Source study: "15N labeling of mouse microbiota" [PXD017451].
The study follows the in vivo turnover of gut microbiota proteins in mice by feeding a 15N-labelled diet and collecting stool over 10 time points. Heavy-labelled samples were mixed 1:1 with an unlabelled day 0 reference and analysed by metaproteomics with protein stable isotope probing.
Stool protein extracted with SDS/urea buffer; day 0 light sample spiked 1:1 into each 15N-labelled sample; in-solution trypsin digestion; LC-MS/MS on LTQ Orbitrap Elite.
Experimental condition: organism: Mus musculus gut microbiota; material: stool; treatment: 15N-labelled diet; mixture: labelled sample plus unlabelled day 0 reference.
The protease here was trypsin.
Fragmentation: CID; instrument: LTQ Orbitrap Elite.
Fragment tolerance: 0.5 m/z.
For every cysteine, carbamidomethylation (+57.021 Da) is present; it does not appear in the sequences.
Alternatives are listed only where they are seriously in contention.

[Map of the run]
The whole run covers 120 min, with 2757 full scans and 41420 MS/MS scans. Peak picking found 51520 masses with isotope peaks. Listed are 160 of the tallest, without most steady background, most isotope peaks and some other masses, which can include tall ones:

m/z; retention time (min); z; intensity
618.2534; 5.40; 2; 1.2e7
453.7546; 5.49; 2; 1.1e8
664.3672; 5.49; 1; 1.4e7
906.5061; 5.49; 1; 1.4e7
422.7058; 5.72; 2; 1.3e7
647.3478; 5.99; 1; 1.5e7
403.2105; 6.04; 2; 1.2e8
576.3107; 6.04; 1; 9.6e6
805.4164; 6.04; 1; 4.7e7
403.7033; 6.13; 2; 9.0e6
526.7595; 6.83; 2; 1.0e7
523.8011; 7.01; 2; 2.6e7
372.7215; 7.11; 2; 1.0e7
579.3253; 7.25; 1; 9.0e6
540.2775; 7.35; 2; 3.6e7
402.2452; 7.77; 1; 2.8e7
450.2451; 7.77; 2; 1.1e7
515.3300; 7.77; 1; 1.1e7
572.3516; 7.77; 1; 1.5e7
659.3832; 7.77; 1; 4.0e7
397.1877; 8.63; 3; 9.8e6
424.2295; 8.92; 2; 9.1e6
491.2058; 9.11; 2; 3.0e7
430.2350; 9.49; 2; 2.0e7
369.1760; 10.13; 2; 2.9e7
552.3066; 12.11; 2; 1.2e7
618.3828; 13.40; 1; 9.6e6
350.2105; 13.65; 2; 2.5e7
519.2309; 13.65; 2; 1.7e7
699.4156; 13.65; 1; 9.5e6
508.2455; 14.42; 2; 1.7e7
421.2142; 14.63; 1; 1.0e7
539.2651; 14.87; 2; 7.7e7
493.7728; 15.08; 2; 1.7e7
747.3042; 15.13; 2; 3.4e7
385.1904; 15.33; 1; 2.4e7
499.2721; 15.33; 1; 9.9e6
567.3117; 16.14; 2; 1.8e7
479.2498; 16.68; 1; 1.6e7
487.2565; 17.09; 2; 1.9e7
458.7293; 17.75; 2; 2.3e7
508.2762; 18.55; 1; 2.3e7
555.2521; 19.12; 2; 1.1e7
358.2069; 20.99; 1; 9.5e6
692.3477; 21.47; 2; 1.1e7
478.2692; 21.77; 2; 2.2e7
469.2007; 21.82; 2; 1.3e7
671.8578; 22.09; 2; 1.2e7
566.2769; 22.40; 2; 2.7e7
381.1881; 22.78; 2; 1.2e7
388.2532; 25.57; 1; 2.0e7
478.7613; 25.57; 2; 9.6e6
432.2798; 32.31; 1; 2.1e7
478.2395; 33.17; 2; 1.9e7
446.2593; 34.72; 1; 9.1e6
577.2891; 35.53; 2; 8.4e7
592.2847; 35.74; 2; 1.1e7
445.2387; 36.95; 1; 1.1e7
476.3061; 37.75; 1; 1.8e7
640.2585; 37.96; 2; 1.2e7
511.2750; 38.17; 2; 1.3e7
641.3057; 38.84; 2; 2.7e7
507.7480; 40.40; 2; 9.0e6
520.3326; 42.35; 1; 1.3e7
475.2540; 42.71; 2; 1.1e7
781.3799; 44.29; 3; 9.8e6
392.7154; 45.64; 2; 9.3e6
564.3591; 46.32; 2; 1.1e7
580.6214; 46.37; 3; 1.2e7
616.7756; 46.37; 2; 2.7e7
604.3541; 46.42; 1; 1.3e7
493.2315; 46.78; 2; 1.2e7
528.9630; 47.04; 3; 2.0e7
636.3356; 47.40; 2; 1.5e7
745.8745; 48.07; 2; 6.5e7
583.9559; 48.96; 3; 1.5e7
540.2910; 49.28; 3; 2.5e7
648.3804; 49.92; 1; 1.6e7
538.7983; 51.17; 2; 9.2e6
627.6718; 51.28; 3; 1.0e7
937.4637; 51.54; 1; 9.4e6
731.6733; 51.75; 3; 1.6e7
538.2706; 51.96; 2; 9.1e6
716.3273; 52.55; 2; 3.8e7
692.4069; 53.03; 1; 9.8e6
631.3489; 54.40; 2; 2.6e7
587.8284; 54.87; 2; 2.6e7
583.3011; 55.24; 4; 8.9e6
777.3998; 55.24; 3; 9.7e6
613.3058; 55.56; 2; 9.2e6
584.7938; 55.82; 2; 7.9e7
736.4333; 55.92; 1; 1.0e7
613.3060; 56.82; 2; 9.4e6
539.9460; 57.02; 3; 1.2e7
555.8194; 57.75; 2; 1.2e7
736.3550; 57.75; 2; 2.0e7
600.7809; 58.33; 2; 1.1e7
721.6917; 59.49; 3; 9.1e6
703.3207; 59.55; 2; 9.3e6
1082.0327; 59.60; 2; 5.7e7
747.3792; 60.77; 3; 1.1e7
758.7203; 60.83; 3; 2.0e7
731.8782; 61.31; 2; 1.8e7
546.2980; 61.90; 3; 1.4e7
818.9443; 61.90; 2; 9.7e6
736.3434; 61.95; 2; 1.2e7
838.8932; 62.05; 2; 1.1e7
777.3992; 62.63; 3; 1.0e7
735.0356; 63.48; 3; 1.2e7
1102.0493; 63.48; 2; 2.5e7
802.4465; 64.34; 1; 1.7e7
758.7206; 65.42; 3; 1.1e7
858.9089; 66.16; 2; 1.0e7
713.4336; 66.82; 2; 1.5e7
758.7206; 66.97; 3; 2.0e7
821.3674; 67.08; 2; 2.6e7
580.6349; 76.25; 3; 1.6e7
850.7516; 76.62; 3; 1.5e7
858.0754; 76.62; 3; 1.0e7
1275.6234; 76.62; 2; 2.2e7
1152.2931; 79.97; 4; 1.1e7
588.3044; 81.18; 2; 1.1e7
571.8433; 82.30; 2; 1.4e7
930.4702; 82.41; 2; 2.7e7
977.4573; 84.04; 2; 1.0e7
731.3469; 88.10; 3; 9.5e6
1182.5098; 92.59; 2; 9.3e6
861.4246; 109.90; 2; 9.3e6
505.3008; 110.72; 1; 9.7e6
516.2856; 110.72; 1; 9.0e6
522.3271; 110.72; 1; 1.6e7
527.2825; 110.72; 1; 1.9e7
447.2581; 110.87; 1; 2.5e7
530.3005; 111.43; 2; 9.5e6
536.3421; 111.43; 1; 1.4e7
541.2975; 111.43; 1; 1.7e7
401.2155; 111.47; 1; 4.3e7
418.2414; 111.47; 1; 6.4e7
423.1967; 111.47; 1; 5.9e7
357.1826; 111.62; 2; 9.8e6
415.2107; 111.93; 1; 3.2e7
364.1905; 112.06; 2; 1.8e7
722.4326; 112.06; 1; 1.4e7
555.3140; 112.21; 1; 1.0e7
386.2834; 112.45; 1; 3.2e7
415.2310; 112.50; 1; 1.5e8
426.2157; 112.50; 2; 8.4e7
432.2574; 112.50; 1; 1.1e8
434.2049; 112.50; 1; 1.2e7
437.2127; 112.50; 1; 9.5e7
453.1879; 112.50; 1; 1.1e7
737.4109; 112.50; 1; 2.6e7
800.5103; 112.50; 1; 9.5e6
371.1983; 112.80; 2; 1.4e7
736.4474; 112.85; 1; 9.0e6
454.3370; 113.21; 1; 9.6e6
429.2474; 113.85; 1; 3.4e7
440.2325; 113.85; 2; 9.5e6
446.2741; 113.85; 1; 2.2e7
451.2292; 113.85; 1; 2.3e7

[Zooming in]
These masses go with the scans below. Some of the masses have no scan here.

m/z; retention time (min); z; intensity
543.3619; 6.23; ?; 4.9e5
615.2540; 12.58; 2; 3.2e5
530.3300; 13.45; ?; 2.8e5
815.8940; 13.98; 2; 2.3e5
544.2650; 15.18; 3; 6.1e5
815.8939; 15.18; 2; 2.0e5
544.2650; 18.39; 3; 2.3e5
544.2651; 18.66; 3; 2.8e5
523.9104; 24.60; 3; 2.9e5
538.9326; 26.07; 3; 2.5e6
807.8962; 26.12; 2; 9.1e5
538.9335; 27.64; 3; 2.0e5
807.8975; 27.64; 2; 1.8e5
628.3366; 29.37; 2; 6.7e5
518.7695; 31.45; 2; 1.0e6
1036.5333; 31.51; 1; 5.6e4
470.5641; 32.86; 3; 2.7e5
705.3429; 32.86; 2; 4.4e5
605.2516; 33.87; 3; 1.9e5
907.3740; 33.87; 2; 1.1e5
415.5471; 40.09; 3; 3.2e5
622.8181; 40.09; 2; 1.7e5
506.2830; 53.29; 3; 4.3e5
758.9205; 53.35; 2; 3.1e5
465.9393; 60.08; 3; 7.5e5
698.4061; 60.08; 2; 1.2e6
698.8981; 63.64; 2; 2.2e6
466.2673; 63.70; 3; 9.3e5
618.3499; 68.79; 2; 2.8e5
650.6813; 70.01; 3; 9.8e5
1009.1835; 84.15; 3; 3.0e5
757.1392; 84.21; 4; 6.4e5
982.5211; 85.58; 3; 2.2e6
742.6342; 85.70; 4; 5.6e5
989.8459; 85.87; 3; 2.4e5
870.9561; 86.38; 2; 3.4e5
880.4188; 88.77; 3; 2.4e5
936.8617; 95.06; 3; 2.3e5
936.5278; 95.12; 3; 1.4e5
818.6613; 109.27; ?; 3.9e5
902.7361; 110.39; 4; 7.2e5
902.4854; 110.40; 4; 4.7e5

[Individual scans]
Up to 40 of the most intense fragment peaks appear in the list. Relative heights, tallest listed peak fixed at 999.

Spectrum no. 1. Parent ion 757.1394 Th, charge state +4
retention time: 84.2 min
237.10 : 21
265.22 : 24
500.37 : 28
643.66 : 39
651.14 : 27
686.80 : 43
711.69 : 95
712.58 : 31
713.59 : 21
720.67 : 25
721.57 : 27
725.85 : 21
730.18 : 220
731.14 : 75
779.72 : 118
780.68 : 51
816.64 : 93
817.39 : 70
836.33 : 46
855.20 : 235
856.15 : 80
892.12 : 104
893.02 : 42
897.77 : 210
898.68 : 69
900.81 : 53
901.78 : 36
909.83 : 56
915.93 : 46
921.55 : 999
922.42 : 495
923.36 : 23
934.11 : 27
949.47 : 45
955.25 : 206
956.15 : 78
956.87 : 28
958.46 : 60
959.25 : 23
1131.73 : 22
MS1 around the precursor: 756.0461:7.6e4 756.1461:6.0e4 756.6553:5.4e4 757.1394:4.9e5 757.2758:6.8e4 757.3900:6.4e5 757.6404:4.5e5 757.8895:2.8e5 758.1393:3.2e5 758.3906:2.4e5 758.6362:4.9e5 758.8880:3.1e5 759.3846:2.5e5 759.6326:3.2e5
Proposed sequence: YTAQDWEGFKELVSASNLQDKDLVLR
Confidence: very strong, 99%
Peak assignments:
- a2, 237.10
- b2, 265.22
- y4, 500.37
- y19+++, 711.69
- y13++, 730.18
- y14++, 779.72
- y21+++, 816.64
- y22+++ or b15-NH3++, 855.20
- y23+++ or b16-H2O++, 897.77
- y16++, 900.81
- y24+++, 921.55

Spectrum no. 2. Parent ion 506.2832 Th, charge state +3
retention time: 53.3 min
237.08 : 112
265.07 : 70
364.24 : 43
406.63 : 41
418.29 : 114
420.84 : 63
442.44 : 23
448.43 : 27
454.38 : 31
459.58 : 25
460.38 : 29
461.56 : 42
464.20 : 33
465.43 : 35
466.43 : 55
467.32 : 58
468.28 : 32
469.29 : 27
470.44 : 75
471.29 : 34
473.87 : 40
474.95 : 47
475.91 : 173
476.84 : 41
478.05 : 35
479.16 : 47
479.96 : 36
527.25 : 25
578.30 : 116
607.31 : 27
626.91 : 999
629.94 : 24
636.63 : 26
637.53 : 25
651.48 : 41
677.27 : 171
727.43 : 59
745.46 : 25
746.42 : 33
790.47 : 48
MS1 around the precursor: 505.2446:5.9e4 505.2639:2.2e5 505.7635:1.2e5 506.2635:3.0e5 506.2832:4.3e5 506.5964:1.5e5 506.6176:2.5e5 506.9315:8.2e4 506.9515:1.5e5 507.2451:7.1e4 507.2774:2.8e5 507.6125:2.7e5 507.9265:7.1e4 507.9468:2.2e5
Proposed sequence: KLTQQQLVNMWK
Confidence: very strong, 99%
Peak assignments:
- b6++, 364.24
- b7++, 420.84
- y3, 464.20
- b8++, 470.44
- y4, 578.30
- y5, 677.27
- b6, 727.43
- y6, 790.47

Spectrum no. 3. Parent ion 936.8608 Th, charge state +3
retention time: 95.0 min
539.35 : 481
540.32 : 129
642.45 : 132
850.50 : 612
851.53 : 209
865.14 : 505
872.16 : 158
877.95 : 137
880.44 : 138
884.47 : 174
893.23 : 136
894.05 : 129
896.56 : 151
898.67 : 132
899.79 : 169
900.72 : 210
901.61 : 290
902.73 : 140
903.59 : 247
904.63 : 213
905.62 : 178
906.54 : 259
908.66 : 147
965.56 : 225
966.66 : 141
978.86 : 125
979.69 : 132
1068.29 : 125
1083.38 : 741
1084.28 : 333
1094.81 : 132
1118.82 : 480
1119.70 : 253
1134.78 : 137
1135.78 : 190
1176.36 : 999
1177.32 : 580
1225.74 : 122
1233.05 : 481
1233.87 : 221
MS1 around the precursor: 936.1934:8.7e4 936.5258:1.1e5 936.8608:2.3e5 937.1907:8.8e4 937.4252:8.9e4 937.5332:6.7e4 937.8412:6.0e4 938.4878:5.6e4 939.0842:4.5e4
Proposed sequence: VDKIDAPVNAIFWIMKDPTIPPVVK selected as M+2
Confidence: strong, 90%
Peak assignments:
- y5, 539.35
- y5 isotope, 540.32
- b12++ or b6, 642.45
- y8, 850.50
- y8 isotope, 851.53
- y23+++, 865.14
- y9, 965.56
- y9 isotope, 966.66
- b17++, 978.86
- y19++, 1083.38
- y20++, 1118.82
- b20++, 1134.78
- y21++, 1176.36
- y22++, 1233.05

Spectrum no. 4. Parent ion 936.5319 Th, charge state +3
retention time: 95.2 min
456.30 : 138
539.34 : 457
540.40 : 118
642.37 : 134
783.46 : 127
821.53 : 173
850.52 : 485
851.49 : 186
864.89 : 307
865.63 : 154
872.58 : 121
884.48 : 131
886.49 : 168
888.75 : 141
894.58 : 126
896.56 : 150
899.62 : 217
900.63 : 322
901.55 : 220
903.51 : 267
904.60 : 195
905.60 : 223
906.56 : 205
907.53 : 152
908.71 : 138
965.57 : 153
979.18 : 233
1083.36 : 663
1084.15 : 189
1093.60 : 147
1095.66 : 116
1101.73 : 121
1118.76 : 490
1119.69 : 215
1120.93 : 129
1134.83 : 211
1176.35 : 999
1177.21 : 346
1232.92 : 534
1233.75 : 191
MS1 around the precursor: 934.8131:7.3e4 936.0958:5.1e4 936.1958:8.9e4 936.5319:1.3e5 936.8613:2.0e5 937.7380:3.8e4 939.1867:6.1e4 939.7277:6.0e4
Proposed sequence: VDKIDAPVNAIFWIMKDPTIPPVVK selected as M+1
Confidence: strong, 90%
Peak assignments:
- b4, 456.30
- y5, 539.34
- y5 isotope, 540.40
- b6 or b12++, 642.37
- b22+++ or b8-NH3, 821.53
- y8, 850.52
- y8 isotope, 851.49
- y23+++, 864.89
- y24+++, 903.51
- y9, 965.57
- b17++, 979.18
- y19++, 1083.36
- y10, 1093.60
- y20++, 1118.76
- b20++, 1134.83
- y21++, 1176.35
- y22++, 1232.92

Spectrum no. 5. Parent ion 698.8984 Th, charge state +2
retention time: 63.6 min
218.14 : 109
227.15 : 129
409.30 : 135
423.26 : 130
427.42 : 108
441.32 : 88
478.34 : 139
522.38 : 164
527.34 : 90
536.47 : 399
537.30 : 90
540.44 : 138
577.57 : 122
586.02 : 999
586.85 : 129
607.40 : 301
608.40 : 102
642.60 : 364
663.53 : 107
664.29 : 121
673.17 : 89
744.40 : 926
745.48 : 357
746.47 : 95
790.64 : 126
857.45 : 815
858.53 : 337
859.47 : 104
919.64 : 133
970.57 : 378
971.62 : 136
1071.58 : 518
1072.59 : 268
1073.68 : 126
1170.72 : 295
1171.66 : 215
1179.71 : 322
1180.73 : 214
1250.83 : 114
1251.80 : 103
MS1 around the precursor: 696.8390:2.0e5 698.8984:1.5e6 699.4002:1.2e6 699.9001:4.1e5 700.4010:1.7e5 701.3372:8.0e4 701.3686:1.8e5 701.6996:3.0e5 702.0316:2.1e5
Proposed sequence: ILVTLLHEMQ(+0.98)AK
Confidence: very strong, 98%
Peak assignments:
- y2, 218.14
- b2, 227.15
- b4-H2O, 409.30
- b4, 427.42
- y4, 478.34
- b5-H2O, 522.38
- y9-H2O++, 527.34
- y9++, 536.47
- b5, 540.44
- y10++, 586.02
- y5, 607.40
- y5 isotope, 608.40
- y11++, 642.60
- y6, 744.40
- y6 isotope, 745.48
- b7, 790.64
- y7, 857.45
- y7 isotope, 858.53
- b8, 919.64
- y8, 970.57
- y8 isotope, 971.62
- y9, 1071.58
- y9 isotope, 1072.59
- y10, 1170.72
- y10 isotope, 1171.66
- b10, 1179.71
- b10 isotope, 1180.73
- b11, 1250.83
- b11 isotope, 1251.80

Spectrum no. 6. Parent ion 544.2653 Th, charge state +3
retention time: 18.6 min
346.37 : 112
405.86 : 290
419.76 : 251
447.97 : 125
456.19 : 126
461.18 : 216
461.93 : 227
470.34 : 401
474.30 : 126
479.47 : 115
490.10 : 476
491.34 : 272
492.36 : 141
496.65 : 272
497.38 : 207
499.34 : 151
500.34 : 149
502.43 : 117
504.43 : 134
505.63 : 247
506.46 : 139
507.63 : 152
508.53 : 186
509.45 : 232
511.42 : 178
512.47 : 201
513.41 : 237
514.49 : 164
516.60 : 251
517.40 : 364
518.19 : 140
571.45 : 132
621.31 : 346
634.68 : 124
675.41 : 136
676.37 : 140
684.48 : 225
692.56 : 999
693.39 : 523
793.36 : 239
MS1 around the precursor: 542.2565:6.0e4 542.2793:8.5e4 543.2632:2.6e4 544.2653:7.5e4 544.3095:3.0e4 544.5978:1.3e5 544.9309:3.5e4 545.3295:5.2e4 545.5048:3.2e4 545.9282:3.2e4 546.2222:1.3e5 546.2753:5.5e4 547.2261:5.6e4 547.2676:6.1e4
Proposed sequence: M(+15.99)VVQHNLTAMNSNR
Confidence: strong, 90%
Peak assignments:
- b7++, 419.76
- b8++, 470.34
- b4, 474.30
- y4, 490.10
- b10++, 571.45
- y5, 621.31
- y6 or y12++, 692.56
- y7, 793.36

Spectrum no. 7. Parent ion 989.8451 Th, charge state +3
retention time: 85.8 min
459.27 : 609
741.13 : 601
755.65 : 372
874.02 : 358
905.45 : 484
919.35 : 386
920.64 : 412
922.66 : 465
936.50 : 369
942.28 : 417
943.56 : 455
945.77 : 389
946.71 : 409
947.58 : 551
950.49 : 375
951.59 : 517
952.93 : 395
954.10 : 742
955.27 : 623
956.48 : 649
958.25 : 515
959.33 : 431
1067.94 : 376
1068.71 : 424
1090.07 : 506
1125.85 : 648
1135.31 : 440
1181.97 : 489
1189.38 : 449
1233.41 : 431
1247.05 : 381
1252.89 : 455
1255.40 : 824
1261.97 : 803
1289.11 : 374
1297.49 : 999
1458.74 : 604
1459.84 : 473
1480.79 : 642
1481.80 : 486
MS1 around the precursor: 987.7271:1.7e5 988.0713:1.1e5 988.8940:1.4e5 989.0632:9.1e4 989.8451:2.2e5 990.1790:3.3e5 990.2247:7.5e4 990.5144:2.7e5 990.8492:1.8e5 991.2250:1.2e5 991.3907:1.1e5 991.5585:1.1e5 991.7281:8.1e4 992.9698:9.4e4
Proposed sequence: NFLAGSKDNVISQIPSQVQELAFPGSAK with a sodium ion in place of a proton (+21.982 Da) (unlocalised)
Confidence: weak, 40%
Peak assignments:
- y5, 459.27
- y14++, 741.13
- y17++, 905.45
- b9, 947.58
- b18++, 950.49
- y20++, 1067.94
- y21++, 1125.85
- b22++, 1181.97
- y23++, 1233.41
- b23++, 1255.40
- y24++, 1261.97
- y25++, 1297.49
- y14, 1480.79
- y14 isotope, 1481.80

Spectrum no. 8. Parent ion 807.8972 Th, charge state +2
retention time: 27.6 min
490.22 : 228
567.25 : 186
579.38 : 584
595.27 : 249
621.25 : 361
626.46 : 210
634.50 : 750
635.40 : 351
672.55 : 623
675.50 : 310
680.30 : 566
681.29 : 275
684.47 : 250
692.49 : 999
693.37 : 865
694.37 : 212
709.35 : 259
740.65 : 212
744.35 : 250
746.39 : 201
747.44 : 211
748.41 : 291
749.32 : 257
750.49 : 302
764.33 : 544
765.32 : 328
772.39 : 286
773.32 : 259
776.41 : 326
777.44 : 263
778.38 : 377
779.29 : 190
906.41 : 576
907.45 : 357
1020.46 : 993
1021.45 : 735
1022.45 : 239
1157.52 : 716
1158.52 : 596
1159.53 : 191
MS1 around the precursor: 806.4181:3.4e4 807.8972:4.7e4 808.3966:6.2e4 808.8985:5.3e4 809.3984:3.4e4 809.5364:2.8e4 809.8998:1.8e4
Proposed sequence: MVVQHNLTAMNSNR
Confidence: strong, 90%
Peak assignments:
- y4, 490.22
- a5, 567.25
- y10++, 579.38
- b5, 595.27
- y5, 621.25
- b6, 709.35
- y8, 906.41
- y8 isotope, 907.45
- y9, 1020.46
- y9 isotope, 1021.45
- y10, 1157.52
- y10 isotope, 1158.52

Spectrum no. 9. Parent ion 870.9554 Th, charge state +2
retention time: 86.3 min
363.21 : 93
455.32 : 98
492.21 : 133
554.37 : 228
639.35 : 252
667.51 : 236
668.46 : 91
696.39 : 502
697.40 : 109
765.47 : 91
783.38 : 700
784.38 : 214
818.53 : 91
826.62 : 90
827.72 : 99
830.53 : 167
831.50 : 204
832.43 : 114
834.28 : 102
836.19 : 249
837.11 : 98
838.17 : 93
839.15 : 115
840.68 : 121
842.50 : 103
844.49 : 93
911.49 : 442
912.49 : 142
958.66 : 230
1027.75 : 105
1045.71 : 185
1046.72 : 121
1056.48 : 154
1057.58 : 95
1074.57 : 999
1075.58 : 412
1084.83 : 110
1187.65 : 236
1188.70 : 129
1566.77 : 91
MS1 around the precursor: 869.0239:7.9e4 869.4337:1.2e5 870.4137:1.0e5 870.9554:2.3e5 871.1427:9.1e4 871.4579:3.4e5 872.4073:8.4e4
Proposed sequence: LIVDLIYQSGFEGMR
Confidence: very strong, 99%
Peak assignments:
- y3, 363.21
- y4, 492.21
- b5, 554.37
- y5, 639.35
- b6, 667.51
- b6 isotope, 668.46
- y6, 696.39
- y6 isotope, 697.40
- y7-H2O, 765.47
- y7, 783.38
- y7 isotope, 784.38
- b7, 830.53
- y8, 911.49
- y8 isotope, 912.49
- b8, 958.66
- b9, 1045.71
- b9 isotope, 1046.72
- y9-H2O, 1056.48
- y9-H2O isotope, 1057.58
- y9, 1074.57
- y9 isotope, 1075.58
- y10, 1187.65
- y10 isotope, 1188.70
- b14, 1566.77

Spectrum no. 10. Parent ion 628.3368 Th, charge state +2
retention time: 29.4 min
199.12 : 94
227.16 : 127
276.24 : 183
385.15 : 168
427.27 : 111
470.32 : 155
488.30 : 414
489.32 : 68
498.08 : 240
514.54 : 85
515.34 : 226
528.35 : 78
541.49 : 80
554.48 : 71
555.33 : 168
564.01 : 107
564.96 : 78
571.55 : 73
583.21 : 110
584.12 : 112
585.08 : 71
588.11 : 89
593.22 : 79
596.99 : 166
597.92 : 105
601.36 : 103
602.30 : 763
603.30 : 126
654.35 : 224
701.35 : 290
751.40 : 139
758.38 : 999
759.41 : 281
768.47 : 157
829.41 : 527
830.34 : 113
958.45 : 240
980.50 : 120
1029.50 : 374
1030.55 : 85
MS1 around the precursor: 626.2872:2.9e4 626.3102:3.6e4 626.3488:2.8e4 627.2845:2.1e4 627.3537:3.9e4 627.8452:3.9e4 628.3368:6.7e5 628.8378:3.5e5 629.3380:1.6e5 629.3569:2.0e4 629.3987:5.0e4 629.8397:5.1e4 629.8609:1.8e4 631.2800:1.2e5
Proposed sequence: LLAEAGVNPDTR
Confidence: very strong, 99%
Peak assignments:
- a2, 199.12
- b2, 227.16
- y2, 276.24
- b4, 427.27
- a5, 470.32
- y4, 488.30
- y4 isotope, 489.32
- y10++, 515.34
- b6, 555.33
- y5, 602.30
- y5 isotope, 603.30
- b7, 654.35
- y6, 701.35
- b8-NH3, 751.40
- y7, 758.38
- y7 isotope, 759.41
- b8, 768.47
- y8, 829.41
- y8 isotope, 830.34
- y9, 958.45
- b10, 980.50
- y10, 1029.50
- y10 isotope, 1030.55

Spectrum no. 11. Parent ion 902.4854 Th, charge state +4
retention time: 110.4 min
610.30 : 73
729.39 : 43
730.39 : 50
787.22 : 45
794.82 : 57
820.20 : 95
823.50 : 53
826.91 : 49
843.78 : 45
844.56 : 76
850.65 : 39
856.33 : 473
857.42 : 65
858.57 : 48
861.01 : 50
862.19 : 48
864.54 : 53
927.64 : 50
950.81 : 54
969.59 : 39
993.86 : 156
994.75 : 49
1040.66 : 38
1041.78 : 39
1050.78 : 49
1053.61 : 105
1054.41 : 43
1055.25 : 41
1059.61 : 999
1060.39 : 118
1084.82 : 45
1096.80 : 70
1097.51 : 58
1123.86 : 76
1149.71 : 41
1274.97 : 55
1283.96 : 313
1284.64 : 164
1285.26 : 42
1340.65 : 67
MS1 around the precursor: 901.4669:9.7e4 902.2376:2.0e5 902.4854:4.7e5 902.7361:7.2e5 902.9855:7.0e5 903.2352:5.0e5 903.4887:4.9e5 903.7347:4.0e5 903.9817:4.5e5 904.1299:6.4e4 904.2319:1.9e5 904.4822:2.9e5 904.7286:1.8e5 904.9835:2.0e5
Proposed sequence: GFLLPASQIIPTAEETWLALLTIMDHTVKHPY selected as M+1
Confidence: moderate, 75%
Peak assignments:
- y14++, 820.20
- y22+++, 856.33
- b9, 927.64
- y16++, 969.59
- b10, 1040.66
- y28-H2O+++ or y28-NH3+++, 1053.61
- y28+++, 1059.61
- y18++, 1084.82
- y22++, 1283.96

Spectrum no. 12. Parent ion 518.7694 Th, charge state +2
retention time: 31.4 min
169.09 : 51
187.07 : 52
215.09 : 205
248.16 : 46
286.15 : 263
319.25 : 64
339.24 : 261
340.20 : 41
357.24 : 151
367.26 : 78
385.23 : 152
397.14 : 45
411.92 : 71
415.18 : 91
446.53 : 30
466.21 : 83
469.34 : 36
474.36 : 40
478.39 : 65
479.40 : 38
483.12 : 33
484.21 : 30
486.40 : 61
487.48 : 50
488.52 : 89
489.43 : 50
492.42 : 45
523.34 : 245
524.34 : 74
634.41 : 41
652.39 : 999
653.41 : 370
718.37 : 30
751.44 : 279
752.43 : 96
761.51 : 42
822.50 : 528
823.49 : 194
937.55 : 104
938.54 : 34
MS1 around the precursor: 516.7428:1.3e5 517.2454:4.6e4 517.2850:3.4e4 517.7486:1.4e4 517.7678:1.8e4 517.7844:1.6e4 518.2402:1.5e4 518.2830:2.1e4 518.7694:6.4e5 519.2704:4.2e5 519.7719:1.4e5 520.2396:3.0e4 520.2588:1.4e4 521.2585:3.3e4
Proposed sequence: VDAVEGFATK
Confidence: very strong, 99%
Peak assignments:
- a2, 187.07
- b2, 215.09
- y2, 248.16
- b3, 286.15
- y3, 319.25
- a4, 357.24
- b4-H2O, 367.26
- b4, 385.23
- y8++, 411.92
- y4, 466.21
- y9++, 469.34
- y5, 523.34
- y5 isotope, 524.34
- y6-H2O, 634.41
- y6, 652.39
- y6 isotope, 653.41
- b7, 718.37
- y7, 751.44
- y7 isotope, 752.43
- a8, 761.51
- y8, 822.50
- y8 isotope, 823.49
- y9, 937.55
- y9 isotope, 938.54

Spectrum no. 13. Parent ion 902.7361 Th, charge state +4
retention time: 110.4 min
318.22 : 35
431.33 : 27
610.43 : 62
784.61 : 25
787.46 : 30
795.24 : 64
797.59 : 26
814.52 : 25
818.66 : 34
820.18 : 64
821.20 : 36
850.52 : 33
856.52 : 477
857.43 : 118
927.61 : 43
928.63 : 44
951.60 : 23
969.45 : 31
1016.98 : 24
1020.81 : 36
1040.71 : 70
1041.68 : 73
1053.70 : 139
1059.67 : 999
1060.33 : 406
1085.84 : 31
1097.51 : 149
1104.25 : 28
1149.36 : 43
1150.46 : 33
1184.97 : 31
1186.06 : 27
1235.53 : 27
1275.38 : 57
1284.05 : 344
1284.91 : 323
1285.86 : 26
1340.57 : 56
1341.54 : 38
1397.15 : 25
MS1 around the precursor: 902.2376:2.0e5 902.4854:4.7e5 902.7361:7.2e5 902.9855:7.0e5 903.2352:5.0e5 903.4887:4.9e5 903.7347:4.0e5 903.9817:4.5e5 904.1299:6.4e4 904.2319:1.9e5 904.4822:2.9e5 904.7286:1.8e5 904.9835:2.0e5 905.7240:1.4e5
Proposed sequence: GFLLPASQIIPTAEETWLALLTIMDHTVKHPY selected as M+2
Confidence: strong, 90%
Peak assignments:
- b3, 318.22
- b4, 431.33
- b8-NH3, 797.59
- b8, 814.52
- y14++, 820.18
- y22+++, 856.52
- b9, 927.61
- y16++, 969.45
- b10, 1040.71
- y28-H2O+++ or y28-NH3+++, 1053.70
- y28+++, 1059.67
- y19++, 1149.36
- y20++, 1184.97
- y22++, 1284.05
- y23++, 1340.57

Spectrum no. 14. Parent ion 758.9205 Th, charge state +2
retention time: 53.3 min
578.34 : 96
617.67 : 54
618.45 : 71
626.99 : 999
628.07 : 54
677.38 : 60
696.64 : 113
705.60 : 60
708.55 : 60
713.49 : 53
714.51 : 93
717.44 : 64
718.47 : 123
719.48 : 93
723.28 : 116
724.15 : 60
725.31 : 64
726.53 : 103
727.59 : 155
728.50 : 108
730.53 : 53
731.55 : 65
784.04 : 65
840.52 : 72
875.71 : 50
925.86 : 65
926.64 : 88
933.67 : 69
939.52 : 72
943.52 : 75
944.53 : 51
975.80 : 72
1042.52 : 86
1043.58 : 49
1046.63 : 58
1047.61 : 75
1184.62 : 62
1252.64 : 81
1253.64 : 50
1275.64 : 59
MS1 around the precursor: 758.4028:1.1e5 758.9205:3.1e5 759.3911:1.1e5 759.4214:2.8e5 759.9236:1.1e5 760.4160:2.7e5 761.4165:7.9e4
The same neutral mass as scan 2, in a different charge state and at about the same time. Shared peaks include scan 2's b6, y4 and y5.
Proposed sequence: KLTQQQLVNMWK
Confidence: strong, 90%
Peak assignments:
- y4, 578.34
- y5, 677.38
- b6, 727.59
- b7, 840.52
- b8, 939.52
- y8, 1046.63
- b10, 1184.62
- y10, 1275.64

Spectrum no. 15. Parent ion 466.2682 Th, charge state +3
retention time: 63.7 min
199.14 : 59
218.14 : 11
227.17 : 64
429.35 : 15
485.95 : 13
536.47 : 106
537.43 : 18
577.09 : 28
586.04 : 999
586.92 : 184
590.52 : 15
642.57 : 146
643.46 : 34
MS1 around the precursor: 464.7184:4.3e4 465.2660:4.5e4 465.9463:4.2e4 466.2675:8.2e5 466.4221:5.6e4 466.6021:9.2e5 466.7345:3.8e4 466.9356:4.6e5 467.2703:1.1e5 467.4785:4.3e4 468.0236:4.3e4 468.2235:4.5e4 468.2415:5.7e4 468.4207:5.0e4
Same neutral mass as scan 5, in a different charge state and at about the same time. Recurring here: that scan's b2, y2, y9++, y10++ and y11++.
Proposed sequence: ILVTLLHEMQ(+0.98)AK
Confidence: strong, 90%
Peak assignments:
- a2, 199.14
- y2, 218.14
- b2, 227.17
- y9++, 536.47
- y10-H2O++, 577.09
- y10++, 586.04
- y11++, 642.57

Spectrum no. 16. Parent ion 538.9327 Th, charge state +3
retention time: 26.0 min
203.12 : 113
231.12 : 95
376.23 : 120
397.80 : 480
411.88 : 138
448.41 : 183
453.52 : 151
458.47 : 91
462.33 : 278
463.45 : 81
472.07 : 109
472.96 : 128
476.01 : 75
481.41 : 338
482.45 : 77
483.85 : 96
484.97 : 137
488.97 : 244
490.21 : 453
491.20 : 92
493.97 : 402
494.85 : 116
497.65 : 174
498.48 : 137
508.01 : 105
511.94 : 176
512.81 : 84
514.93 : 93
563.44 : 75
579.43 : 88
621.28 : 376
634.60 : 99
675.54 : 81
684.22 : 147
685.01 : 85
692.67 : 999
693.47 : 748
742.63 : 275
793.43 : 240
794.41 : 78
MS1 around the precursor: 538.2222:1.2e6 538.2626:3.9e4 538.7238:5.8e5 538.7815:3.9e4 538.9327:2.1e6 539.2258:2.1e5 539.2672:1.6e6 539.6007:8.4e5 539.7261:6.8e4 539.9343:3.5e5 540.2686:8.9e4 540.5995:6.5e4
The same neutral mass as scan 8, in a different charge state, but 2 min earlier. The peaks in common include scan 8's y4, y5 and y10++.
Proposed sequence: MVVQHNLTAMNSNR
Confidence: very strong, 99%
Peak assignments:
- a2, 203.12
- b2, 231.12
- y3, 376.23
- b7++, 411.88
- b8++ or y12+++, 462.33
- b9-H2O++, 488.97
- y4, 490.21
- y4 isotope, 491.20
- b9++, 497.65
- b10++, 563.44
- y10++, 579.43
- y5, 621.28
- y12++, 692.67
- y13++, 742.63
- y7, 793.43
- y7 isotope, 794.41

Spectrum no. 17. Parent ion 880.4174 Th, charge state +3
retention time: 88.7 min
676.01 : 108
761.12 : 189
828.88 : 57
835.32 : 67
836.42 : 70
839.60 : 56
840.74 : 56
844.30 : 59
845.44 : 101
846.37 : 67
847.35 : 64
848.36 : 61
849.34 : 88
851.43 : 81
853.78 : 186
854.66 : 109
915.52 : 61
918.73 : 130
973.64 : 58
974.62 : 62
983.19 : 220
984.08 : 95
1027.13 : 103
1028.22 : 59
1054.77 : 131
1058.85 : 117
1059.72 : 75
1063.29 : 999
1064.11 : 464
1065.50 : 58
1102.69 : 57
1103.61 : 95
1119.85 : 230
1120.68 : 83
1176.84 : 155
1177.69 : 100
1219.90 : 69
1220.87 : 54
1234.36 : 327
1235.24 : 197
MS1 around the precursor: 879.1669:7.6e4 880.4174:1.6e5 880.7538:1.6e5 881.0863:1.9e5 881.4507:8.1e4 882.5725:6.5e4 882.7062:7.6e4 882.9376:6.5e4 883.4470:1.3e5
Proposed sequence: TADNICEEWGLTREELDEFALK
Confidence: strong, 90%
Peak assignments:
- y11++, 676.01
- y13++, 761.12
- y7, 835.32
- y14++, 853.78
- y15++, 918.73
- y16++, 983.19
- y17++, 1063.29
- y18++, 1119.85
- y19++, 1176.84
- y20++, 1234.36

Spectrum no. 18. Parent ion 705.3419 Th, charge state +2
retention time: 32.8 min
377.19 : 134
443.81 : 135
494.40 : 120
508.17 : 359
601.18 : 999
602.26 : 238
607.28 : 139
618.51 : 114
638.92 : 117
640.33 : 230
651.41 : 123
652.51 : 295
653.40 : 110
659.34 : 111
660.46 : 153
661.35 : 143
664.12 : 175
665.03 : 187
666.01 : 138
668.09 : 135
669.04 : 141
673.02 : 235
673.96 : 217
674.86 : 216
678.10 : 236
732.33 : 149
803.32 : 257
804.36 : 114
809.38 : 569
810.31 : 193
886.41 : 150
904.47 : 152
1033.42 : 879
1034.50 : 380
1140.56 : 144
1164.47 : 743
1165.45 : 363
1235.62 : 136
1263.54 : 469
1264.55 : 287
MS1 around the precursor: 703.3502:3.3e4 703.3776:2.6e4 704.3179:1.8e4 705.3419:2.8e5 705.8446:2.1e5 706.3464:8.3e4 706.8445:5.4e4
Proposed sequence: IRDTDMATEMVK
Confidence: very strong, 99%
Peak assignments:
- y3, 377.19
- b5, 601.18
- b5 isotope, 602.26
- y5, 607.28
- b6, 732.33
- b7, 803.32
- b7 isotope, 804.36
- y7, 809.38
- y7 isotope, 810.31
- b8-H2O, 886.41
- b8, 904.47
- b9, 1033.42
- b9 isotope, 1034.50
- y10, 1140.56
- b10, 1164.47
- b10 isotope, 1165.45
- b11, 1263.54
- b11 isotope, 1264.55

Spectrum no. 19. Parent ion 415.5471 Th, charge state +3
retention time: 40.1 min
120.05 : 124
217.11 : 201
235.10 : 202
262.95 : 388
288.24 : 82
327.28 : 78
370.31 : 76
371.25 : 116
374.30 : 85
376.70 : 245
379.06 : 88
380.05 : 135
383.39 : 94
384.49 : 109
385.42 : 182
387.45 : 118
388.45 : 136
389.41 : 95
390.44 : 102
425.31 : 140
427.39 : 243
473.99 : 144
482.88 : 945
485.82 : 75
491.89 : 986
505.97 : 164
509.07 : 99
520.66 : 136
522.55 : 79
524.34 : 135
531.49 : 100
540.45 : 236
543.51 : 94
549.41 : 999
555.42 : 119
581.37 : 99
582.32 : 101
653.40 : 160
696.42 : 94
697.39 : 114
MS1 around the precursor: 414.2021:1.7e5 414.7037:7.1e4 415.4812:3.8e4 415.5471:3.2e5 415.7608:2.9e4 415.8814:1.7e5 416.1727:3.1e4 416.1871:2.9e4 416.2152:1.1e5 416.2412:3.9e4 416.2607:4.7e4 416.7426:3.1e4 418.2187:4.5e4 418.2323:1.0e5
Proposed sequence: FDETVEVHIR
Confidence: very strong, 99%
Peak assignments:
- immonium F, 120.05
- a2, 235.10
- b2 or y4++, 262.95
- y2, 288.24
- y5++, 327.28
- y6++, 376.70
- y3, 425.31
- y7++, 427.39
- y8-H2O++, 482.88
- y8++, 491.89
- y4, 524.34
- y9++, 549.41
- y5, 653.40

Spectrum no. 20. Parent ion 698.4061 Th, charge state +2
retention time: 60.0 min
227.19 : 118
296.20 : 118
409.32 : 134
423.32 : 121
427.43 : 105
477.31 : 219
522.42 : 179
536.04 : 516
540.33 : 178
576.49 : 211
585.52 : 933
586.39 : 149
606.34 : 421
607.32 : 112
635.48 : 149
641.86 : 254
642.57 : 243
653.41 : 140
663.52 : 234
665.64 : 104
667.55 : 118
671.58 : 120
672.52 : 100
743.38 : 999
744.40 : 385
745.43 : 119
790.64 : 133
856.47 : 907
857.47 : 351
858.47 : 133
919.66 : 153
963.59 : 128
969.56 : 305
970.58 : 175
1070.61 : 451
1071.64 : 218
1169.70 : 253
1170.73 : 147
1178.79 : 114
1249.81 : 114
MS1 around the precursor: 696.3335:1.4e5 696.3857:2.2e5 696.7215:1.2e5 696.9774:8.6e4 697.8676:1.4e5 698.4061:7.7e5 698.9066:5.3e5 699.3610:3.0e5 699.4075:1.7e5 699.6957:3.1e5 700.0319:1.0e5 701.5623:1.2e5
Compared with scan 5, the neutral mass is about 0.98 Da lighter. Recurring here: scan 5's b2, b4, b5, b7, b8 and y9++.
Proposed sequence: ILVTLLHEMQAK
Confidence: very strong, 99%
Peak assignments:
- b2, 227.19
- b4-H2O, 409.32
- b4, 427.43
- y4, 477.31
- b5-H2O, 522.42
- y9++, 536.04
- b5, 540.33
- y10-H2O++, 576.49
- y10++, 585.52
- y5, 606.34
- y5 isotope, 607.32
- b6-H2O, 635.48
- y11++, 641.86
- b6, 653.41
- y6, 743.38
- y6 isotope, 744.40
- b7, 790.64
- y7, 856.47
- y7 isotope, 857.47
- b8, 919.66
- y8, 969.56
- y8 isotope, 970.58
- y9, 1070.61
- y9 isotope, 1071.64
- y10, 1169.70
- y10 isotope, 1170.73
- b10, 1178.79
- b11, 1249.81

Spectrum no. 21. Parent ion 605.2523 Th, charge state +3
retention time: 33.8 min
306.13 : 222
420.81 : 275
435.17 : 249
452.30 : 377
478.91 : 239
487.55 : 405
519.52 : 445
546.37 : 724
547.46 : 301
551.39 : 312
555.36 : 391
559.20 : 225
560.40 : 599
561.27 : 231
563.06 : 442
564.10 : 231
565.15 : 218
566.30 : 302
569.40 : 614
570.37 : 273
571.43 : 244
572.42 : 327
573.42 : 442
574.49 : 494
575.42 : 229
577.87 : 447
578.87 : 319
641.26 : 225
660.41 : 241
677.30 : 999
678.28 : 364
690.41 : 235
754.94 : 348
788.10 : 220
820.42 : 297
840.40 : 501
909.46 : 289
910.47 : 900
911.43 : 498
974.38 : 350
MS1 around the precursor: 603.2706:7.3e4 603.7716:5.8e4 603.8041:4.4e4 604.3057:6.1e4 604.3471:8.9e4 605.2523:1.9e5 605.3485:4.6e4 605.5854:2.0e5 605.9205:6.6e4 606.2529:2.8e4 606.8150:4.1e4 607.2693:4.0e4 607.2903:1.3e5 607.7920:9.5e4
Proposed sequence: THNAGCFDAYNQEMR
Confidence: very strong, 99%
Peak assignments:
- y2, 306.13
- y6++, 420.81
- y3, 435.17
- b8++, 452.30
- b9-H2O++, 478.91
- b9++, 487.55
- b10++, 569.40
- b6, 641.26
- y5, 677.30
- y5 isotope, 678.28
- b12++, 690.41
- b13++, 754.94
- b14++, 820.42
- y6, 840.40
- b9, 974.38

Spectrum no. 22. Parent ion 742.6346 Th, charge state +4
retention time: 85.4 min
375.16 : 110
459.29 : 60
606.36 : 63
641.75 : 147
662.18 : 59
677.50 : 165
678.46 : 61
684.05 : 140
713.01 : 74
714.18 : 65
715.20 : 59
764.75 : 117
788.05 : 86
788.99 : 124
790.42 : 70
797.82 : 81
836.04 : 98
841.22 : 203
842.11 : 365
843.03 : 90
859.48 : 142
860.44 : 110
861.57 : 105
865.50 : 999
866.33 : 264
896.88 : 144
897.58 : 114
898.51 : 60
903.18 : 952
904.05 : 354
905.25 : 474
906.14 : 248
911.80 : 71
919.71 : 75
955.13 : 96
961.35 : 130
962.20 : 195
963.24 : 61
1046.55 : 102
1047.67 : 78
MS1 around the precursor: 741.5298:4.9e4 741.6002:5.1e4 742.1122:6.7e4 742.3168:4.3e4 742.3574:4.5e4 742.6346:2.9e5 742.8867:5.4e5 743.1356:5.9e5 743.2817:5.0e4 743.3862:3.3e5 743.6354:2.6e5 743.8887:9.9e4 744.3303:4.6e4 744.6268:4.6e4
Proposed sequence: none found

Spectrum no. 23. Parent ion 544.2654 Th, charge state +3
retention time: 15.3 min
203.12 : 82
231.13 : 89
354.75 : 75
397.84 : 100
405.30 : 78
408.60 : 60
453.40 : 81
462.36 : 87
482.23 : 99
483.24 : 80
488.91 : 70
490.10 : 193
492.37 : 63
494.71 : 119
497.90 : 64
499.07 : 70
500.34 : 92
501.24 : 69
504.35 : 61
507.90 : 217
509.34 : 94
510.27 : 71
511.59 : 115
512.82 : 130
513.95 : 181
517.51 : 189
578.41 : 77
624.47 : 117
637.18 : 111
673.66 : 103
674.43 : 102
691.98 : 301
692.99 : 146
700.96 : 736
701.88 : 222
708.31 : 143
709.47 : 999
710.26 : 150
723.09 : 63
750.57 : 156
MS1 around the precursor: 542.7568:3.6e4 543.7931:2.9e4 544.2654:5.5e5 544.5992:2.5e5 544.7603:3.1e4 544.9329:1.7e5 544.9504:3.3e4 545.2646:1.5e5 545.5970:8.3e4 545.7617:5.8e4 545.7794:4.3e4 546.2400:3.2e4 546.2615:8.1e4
Against scan 8, the neutral mass is about 15.99 Da heavier. The peaks in common include scan 8's b6 and y4. Moved by the same mass: scan 8's y5 to 637.18.
Proposed sequence: MVVQHNLTAM(+15.99)NSNR
Confidence: very strong, 99%
Peak assignments:
- a2, 203.12
- b2, 231.13
- y6++, 354.75
- y7++, 405.30
- b9-H2O++, 488.91
- y4, 490.10
- b9++, 497.90
- y5, 637.18
- y12-H2O++, 691.98
- y12++, 700.96
- y6, 708.31
- b6, 709.47
- y13++, 750.57

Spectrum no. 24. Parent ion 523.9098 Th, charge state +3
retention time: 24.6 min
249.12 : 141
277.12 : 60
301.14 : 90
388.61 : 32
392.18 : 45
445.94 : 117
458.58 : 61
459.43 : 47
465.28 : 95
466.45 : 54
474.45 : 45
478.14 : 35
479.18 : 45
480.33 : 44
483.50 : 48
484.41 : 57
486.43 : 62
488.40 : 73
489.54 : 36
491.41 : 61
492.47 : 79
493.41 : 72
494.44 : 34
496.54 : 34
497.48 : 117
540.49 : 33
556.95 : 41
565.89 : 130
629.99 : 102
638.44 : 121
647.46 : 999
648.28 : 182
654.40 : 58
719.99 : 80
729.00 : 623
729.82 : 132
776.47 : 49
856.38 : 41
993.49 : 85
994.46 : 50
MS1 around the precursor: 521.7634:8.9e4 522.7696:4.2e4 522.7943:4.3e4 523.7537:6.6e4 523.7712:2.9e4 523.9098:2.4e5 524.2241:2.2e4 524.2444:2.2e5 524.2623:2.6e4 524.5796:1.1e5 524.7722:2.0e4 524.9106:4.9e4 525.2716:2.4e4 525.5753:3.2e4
Proposed sequence: IYYHHSDYVGGMK
Confidence: very strong, 99%
Peak assignments:
- a2, 249.12
- b2, 277.12
- y5, 491.41
- y9++, 497.48
- b8++, 540.49
- y10++, 565.89
- y11++, 647.46
- y6, 654.40
- y12-H2O++, 719.99
- y12++, 729.00
- y8, 856.38
- y9, 993.49
- y9 isotope, 994.46

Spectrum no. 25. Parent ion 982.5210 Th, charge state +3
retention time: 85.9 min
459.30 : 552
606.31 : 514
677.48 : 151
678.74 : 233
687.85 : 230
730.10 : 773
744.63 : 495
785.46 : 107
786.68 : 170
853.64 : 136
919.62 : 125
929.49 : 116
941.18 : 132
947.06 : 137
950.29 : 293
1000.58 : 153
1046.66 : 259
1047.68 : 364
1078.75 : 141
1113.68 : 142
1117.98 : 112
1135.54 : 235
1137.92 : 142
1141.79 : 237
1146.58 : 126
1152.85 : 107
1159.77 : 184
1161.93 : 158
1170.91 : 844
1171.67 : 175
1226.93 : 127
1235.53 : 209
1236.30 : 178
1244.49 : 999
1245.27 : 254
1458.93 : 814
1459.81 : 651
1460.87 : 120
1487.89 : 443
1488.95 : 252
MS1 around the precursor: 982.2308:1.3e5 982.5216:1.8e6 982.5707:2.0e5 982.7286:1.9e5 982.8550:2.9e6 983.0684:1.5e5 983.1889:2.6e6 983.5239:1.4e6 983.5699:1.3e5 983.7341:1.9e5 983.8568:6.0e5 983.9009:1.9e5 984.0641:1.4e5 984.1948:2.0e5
Proposed sequence: NFLAGSKDNVISQIPSQVQELAFPGSAK
Confidence: strong, 90%
Peak assignments:
- y5, 459.30
- y6, 606.31
- y7, 677.48
- b13++, 687.85
- y14++, 730.10
- b14++, 744.63
- y15++, 786.68
- y9, 919.62
- b9-H2O, 929.49
- b18-H2O++, 941.18
- b18++, 950.29
- b10, 1046.66
- y10, 1047.68
- b20++, 1078.75
- b21++, 1135.54
- b11-H2O, 1141.79
- b11, 1159.77
- b22-H2O++, 1161.93
- b22++, 1170.91
- b23++, 1244.49
- y14, 1458.93
- y14 isotope, 1459.81
- b14, 1487.89
- b14 isotope, 1488.95

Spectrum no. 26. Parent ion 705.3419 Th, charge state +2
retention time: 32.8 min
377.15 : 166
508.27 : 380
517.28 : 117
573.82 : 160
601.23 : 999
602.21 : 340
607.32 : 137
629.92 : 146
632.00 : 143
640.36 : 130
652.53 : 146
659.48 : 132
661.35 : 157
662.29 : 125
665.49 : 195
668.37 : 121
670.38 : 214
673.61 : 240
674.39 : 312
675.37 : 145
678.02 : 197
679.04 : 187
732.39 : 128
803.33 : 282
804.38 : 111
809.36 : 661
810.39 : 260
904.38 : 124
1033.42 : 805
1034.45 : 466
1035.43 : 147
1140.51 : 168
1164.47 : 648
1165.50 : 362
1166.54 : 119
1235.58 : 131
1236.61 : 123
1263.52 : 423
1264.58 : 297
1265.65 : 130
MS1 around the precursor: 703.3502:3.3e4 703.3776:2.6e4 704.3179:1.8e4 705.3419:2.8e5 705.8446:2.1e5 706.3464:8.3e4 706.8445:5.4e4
The same precursor as scan 18 and at about the same time. Shared peaks include that scan's b8, b9, b10, b11, y3, y5, y7 and y10.
Proposed sequence: IRDTDMATEMVK
Confidence: very strong, 99%
Peak assignments:
- y3, 377.15
- b9++, 517.28
- b5, 601.23
- b5 isotope, 602.21
- y5, 607.32
- y6-NH3, 661.35
- b6, 732.39
- b7, 803.33
- b7 isotope, 804.38
- y7, 809.36
- y7 isotope, 810.39
- b8, 904.38
- b9, 1033.42
- b9 isotope, 1034.45
- y10, 1140.51
- b10, 1164.47
- b10 isotope, 1165.50
- a11, 1235.58
- b11, 1263.52
- b11 isotope, 1264.58

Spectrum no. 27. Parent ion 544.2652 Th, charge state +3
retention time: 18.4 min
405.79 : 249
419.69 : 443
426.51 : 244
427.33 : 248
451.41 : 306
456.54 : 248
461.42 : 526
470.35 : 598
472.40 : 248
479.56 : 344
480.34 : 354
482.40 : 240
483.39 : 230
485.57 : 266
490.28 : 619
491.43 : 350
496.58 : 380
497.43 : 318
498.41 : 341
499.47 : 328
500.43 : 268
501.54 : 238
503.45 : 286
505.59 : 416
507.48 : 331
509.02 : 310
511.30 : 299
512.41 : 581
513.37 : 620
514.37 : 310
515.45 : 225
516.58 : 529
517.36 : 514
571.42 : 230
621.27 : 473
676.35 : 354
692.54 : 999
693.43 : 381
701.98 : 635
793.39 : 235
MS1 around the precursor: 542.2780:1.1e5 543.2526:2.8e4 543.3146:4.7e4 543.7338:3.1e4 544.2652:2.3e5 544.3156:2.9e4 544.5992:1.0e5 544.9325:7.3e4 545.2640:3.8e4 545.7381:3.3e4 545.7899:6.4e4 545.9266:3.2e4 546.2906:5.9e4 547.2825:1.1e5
Same precursor as scan 6 and at about the same time. Recurring here: that scan's b7++, b8++, b10++, y4, y5 and y7.
Proposed sequence: M(+15.99)VVQHNLTAMNSNR
Confidence: strong, 90%
Peak assignments:
- b7++, 419.69
- b8++, 470.35
- y4, 490.28
- b10++, 571.42
- y5, 621.27
- y6, 692.54
- y6 isotope, 693.43
- y7, 793.39

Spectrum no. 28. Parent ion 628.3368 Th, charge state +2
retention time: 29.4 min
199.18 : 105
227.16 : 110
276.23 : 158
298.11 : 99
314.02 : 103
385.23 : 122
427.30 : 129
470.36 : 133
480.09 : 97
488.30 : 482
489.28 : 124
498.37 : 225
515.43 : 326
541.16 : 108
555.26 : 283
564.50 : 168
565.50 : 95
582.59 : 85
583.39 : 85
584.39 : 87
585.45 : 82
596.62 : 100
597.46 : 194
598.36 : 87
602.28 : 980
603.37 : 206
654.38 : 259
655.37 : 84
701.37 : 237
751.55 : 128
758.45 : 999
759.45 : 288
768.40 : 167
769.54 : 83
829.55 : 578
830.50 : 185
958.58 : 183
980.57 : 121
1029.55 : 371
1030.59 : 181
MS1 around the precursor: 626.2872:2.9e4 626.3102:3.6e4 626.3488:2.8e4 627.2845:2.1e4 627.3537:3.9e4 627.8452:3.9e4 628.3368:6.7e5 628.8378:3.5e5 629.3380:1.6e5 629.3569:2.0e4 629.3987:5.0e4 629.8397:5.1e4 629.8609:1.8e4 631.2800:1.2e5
The same precursor as scan 10 and at about the same time. The peaks in common include scan 10's y4, y5, y6, y7, y8, y9, y10 and y10++.
Proposed sequence: LLAEAGVNPDTR
Confidence: very strong, 99%
Peak assignments:
- a2, 199.18
- b2, 227.16
- y2, 276.23
- b4, 427.30
- a5, 470.36
- y4, 488.30
- y4 isotope, 489.28
- b5, 498.37
- y10++, 515.43
- b6, 555.26
- y5-H2O, 584.39
- y5, 602.28
- y5 isotope, 603.37
- b7, 654.38
- b7 isotope, 655.37
- y6, 701.37
- b8-NH3, 751.55
- y7, 758.45
- y7 isotope, 759.45
- b8, 768.40
- b8 isotope, 769.54
- y8, 829.55
- y8 isotope, 830.50
- y9, 958.58
- b10, 980.57
- y10, 1029.55
- y10 isotope, 1030.59

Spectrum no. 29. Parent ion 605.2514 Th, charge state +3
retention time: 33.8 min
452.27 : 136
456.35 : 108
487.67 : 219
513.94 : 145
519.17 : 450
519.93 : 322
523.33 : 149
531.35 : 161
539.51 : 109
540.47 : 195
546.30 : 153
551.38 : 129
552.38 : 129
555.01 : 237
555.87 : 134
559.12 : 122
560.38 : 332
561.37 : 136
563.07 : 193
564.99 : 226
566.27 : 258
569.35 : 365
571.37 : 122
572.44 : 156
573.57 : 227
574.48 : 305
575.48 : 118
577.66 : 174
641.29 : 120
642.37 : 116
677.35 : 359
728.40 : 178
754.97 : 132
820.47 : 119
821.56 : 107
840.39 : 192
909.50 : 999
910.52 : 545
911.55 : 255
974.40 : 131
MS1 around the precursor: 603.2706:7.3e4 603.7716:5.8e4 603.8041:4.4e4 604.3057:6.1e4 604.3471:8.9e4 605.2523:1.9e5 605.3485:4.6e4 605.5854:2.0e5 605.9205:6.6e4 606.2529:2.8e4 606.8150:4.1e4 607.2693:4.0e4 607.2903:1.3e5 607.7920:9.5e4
Same precursor as scan 21 and at about the same time. The peaks in common include scan 21's b8++, b9, b9++, b10++, b13++, b14++, y5 and y6.
Proposed sequence: THNAGCFDAYNQEMR
Confidence: very strong, 99%
Peak assignments:
- b8++, 452.27
- y7++, 456.35
- b9++, 487.67
- y8++, 513.94
- y4-NH3, 546.30
- b10-H2O++, 560.38
- b10++, 569.35
- b6, 641.29
- y5, 677.35
- b13++, 754.97
- b14++, 820.47
- y6, 840.39
- b9, 974.40

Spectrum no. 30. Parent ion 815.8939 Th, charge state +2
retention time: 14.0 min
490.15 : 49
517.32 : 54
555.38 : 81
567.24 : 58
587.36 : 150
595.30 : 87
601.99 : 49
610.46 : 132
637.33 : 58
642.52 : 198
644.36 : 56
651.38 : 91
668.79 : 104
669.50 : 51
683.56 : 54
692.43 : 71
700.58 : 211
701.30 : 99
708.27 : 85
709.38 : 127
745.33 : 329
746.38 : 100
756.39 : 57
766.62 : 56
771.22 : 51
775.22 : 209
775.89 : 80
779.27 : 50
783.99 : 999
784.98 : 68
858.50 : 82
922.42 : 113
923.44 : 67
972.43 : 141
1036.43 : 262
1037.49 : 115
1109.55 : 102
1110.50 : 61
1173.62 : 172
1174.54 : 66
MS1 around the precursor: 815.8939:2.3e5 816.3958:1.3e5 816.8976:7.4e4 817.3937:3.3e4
Same neutral mass as scan 23, at another charge. The peaks in common include scan 23's b6, y4, y5, y6 and y12++.
Proposed sequence: MVVQHNLTAM(+15.99)NSNR
Confidence: very strong, 99%
Peak assignments:
- y4, 490.15
- a5, 567.24
- y10++, 587.36
- b5, 595.30
- y5, 637.33
- y11++, 651.38
- y12++, 701.30
- y6, 708.27
- b6, 709.38
- y8, 922.42
- b8, 923.44
- y9, 1036.43
- y9 isotope, 1037.49
- y10, 1173.62
- y10 isotope, 1174.54

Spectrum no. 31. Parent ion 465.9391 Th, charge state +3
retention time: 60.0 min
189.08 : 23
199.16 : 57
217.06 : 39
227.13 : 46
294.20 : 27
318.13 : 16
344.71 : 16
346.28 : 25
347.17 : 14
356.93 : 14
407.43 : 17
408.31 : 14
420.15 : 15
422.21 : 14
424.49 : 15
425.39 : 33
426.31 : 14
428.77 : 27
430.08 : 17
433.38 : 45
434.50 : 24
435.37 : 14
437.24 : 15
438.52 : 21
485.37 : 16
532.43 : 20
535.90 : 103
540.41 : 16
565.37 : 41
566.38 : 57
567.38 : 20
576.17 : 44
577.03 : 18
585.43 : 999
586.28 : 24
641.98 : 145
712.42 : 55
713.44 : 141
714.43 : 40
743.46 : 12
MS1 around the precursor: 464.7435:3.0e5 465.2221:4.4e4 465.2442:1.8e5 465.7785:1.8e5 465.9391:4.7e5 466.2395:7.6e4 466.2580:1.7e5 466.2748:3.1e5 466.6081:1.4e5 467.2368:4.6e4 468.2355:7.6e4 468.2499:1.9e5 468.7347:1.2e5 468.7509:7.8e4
Same neutral mass as scan 20, in a different charge state and at about the same time. The peaks in common include that scan's b2, y9++, y10++ and y11++.
Proposed sequence: ILVTLLHEMQAK
Confidence: very strong, 99%
Peak assignments:
- a2, 199.16
- b2, 227.13
- y3, 346.28
- y7++, 428.77
- y9++, 535.90
- y10++, 585.43
- y11++, 641.98

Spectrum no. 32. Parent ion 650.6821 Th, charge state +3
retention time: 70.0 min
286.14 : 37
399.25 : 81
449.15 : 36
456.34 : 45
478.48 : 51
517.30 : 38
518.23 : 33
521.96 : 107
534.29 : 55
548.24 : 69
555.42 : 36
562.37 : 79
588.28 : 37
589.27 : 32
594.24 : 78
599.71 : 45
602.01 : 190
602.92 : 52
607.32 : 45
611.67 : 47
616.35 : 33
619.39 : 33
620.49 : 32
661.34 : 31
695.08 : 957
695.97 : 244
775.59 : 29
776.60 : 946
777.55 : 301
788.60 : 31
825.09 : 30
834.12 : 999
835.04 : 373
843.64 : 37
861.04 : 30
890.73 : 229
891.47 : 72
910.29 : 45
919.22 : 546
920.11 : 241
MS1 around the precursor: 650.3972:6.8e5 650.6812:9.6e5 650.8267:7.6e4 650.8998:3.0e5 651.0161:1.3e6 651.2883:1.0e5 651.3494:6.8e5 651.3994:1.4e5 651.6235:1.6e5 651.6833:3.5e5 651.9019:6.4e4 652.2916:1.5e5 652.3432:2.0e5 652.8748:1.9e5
Proposed sequence: IGLDYVSCSPFRVPIAR
Confidence: strong, 90%
Peak assignments:
- b4, 399.25
- y4, 456.34
- y8++, 478.48
- y9++, 521.96
- y5, 555.42
- b5, 562.37
- y10++, 602.01
- b6, 661.34
- y12++, 695.08
- y13++, 776.60
- y14++, 834.12
- y15++, 890.73
- y16++, 919.22

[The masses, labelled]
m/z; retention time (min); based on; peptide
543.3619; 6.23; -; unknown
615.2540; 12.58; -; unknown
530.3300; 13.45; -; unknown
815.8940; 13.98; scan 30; MVVQHNLTAM(+15.99)NSNR
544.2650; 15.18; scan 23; MVVQHNLTAM(+15.99)NSNR
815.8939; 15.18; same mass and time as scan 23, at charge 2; MVVQHNLTAM(+15.99)NSNR
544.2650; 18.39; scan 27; M(+15.99)VVQHNLTAMNSNR
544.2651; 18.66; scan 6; M(+15.99)VVQHNLTAMNSNR
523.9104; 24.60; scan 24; IYYHHSDYVGGMK
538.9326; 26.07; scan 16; MVVQHNLTAMNSNR
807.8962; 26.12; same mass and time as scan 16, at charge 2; MVVQHNLTAMNSNR
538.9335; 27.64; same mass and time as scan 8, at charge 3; MVVQHNLTAMNSNR
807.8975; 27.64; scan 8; MVVQHNLTAMNSNR
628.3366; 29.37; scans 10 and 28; LLAEAGVNPDTR
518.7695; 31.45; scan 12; VDAVEGFATK
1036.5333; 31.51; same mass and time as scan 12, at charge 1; VDAVEGFATK
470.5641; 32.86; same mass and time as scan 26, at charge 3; IRDTDMATEMVK
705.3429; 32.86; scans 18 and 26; IRDTDMATEMVK
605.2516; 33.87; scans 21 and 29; THNAGCFDAYNQEMR
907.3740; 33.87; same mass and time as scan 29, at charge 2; THNAGCFDAYNQEMR
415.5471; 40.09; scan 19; FDETVEVHIR
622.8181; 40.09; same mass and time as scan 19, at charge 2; FDETVEVHIR
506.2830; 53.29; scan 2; KLTQQQLVNMWK
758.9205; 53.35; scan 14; KLTQQQLVNMWK
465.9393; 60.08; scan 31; ILVTLLHEMQAK
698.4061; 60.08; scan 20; ILVTLLHEMQAK
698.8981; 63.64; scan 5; ILVTLLHEMQ(+0.98)AK
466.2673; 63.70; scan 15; ILVTLLHEMQ(+0.98)AK
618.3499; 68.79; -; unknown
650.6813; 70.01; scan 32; IGLDYVSCSPFRVPIAR
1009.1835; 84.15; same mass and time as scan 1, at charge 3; YTAQDWEGFKELVSASNLQDKDLVLR
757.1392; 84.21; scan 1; YTAQDWEGFKELVSASNLQDKDLVLR
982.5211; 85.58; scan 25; NFLAGSKDNVISQIPSQVQELAFPGSAK
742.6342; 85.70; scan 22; unknown
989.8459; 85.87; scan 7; NFLAGSKDNVISQIPSQVQELAFPGSAK and a sodium ion in place of a proton (+21.982 Da), position not fixed by the fragments (only a guess)
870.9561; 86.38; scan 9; LIVDLIYQSGFEGMR
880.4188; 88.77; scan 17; TADNICEEWGLTREELDEFALK
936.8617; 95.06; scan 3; VDKIDAPVNAIFWIMKDPTIPPVVK selected as M+2
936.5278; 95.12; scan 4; VDKIDAPVNAIFWIMKDPTIPPVVK selected as M+1
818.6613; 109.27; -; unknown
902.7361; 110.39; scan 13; GFLLPASQIIPTAEETWLALLTIMDHTVKHPY selected as M+2
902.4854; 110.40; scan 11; GFLLPASQIIPTAEETWLALLTIMDHTVKHPY selected as M+1 (uncertain)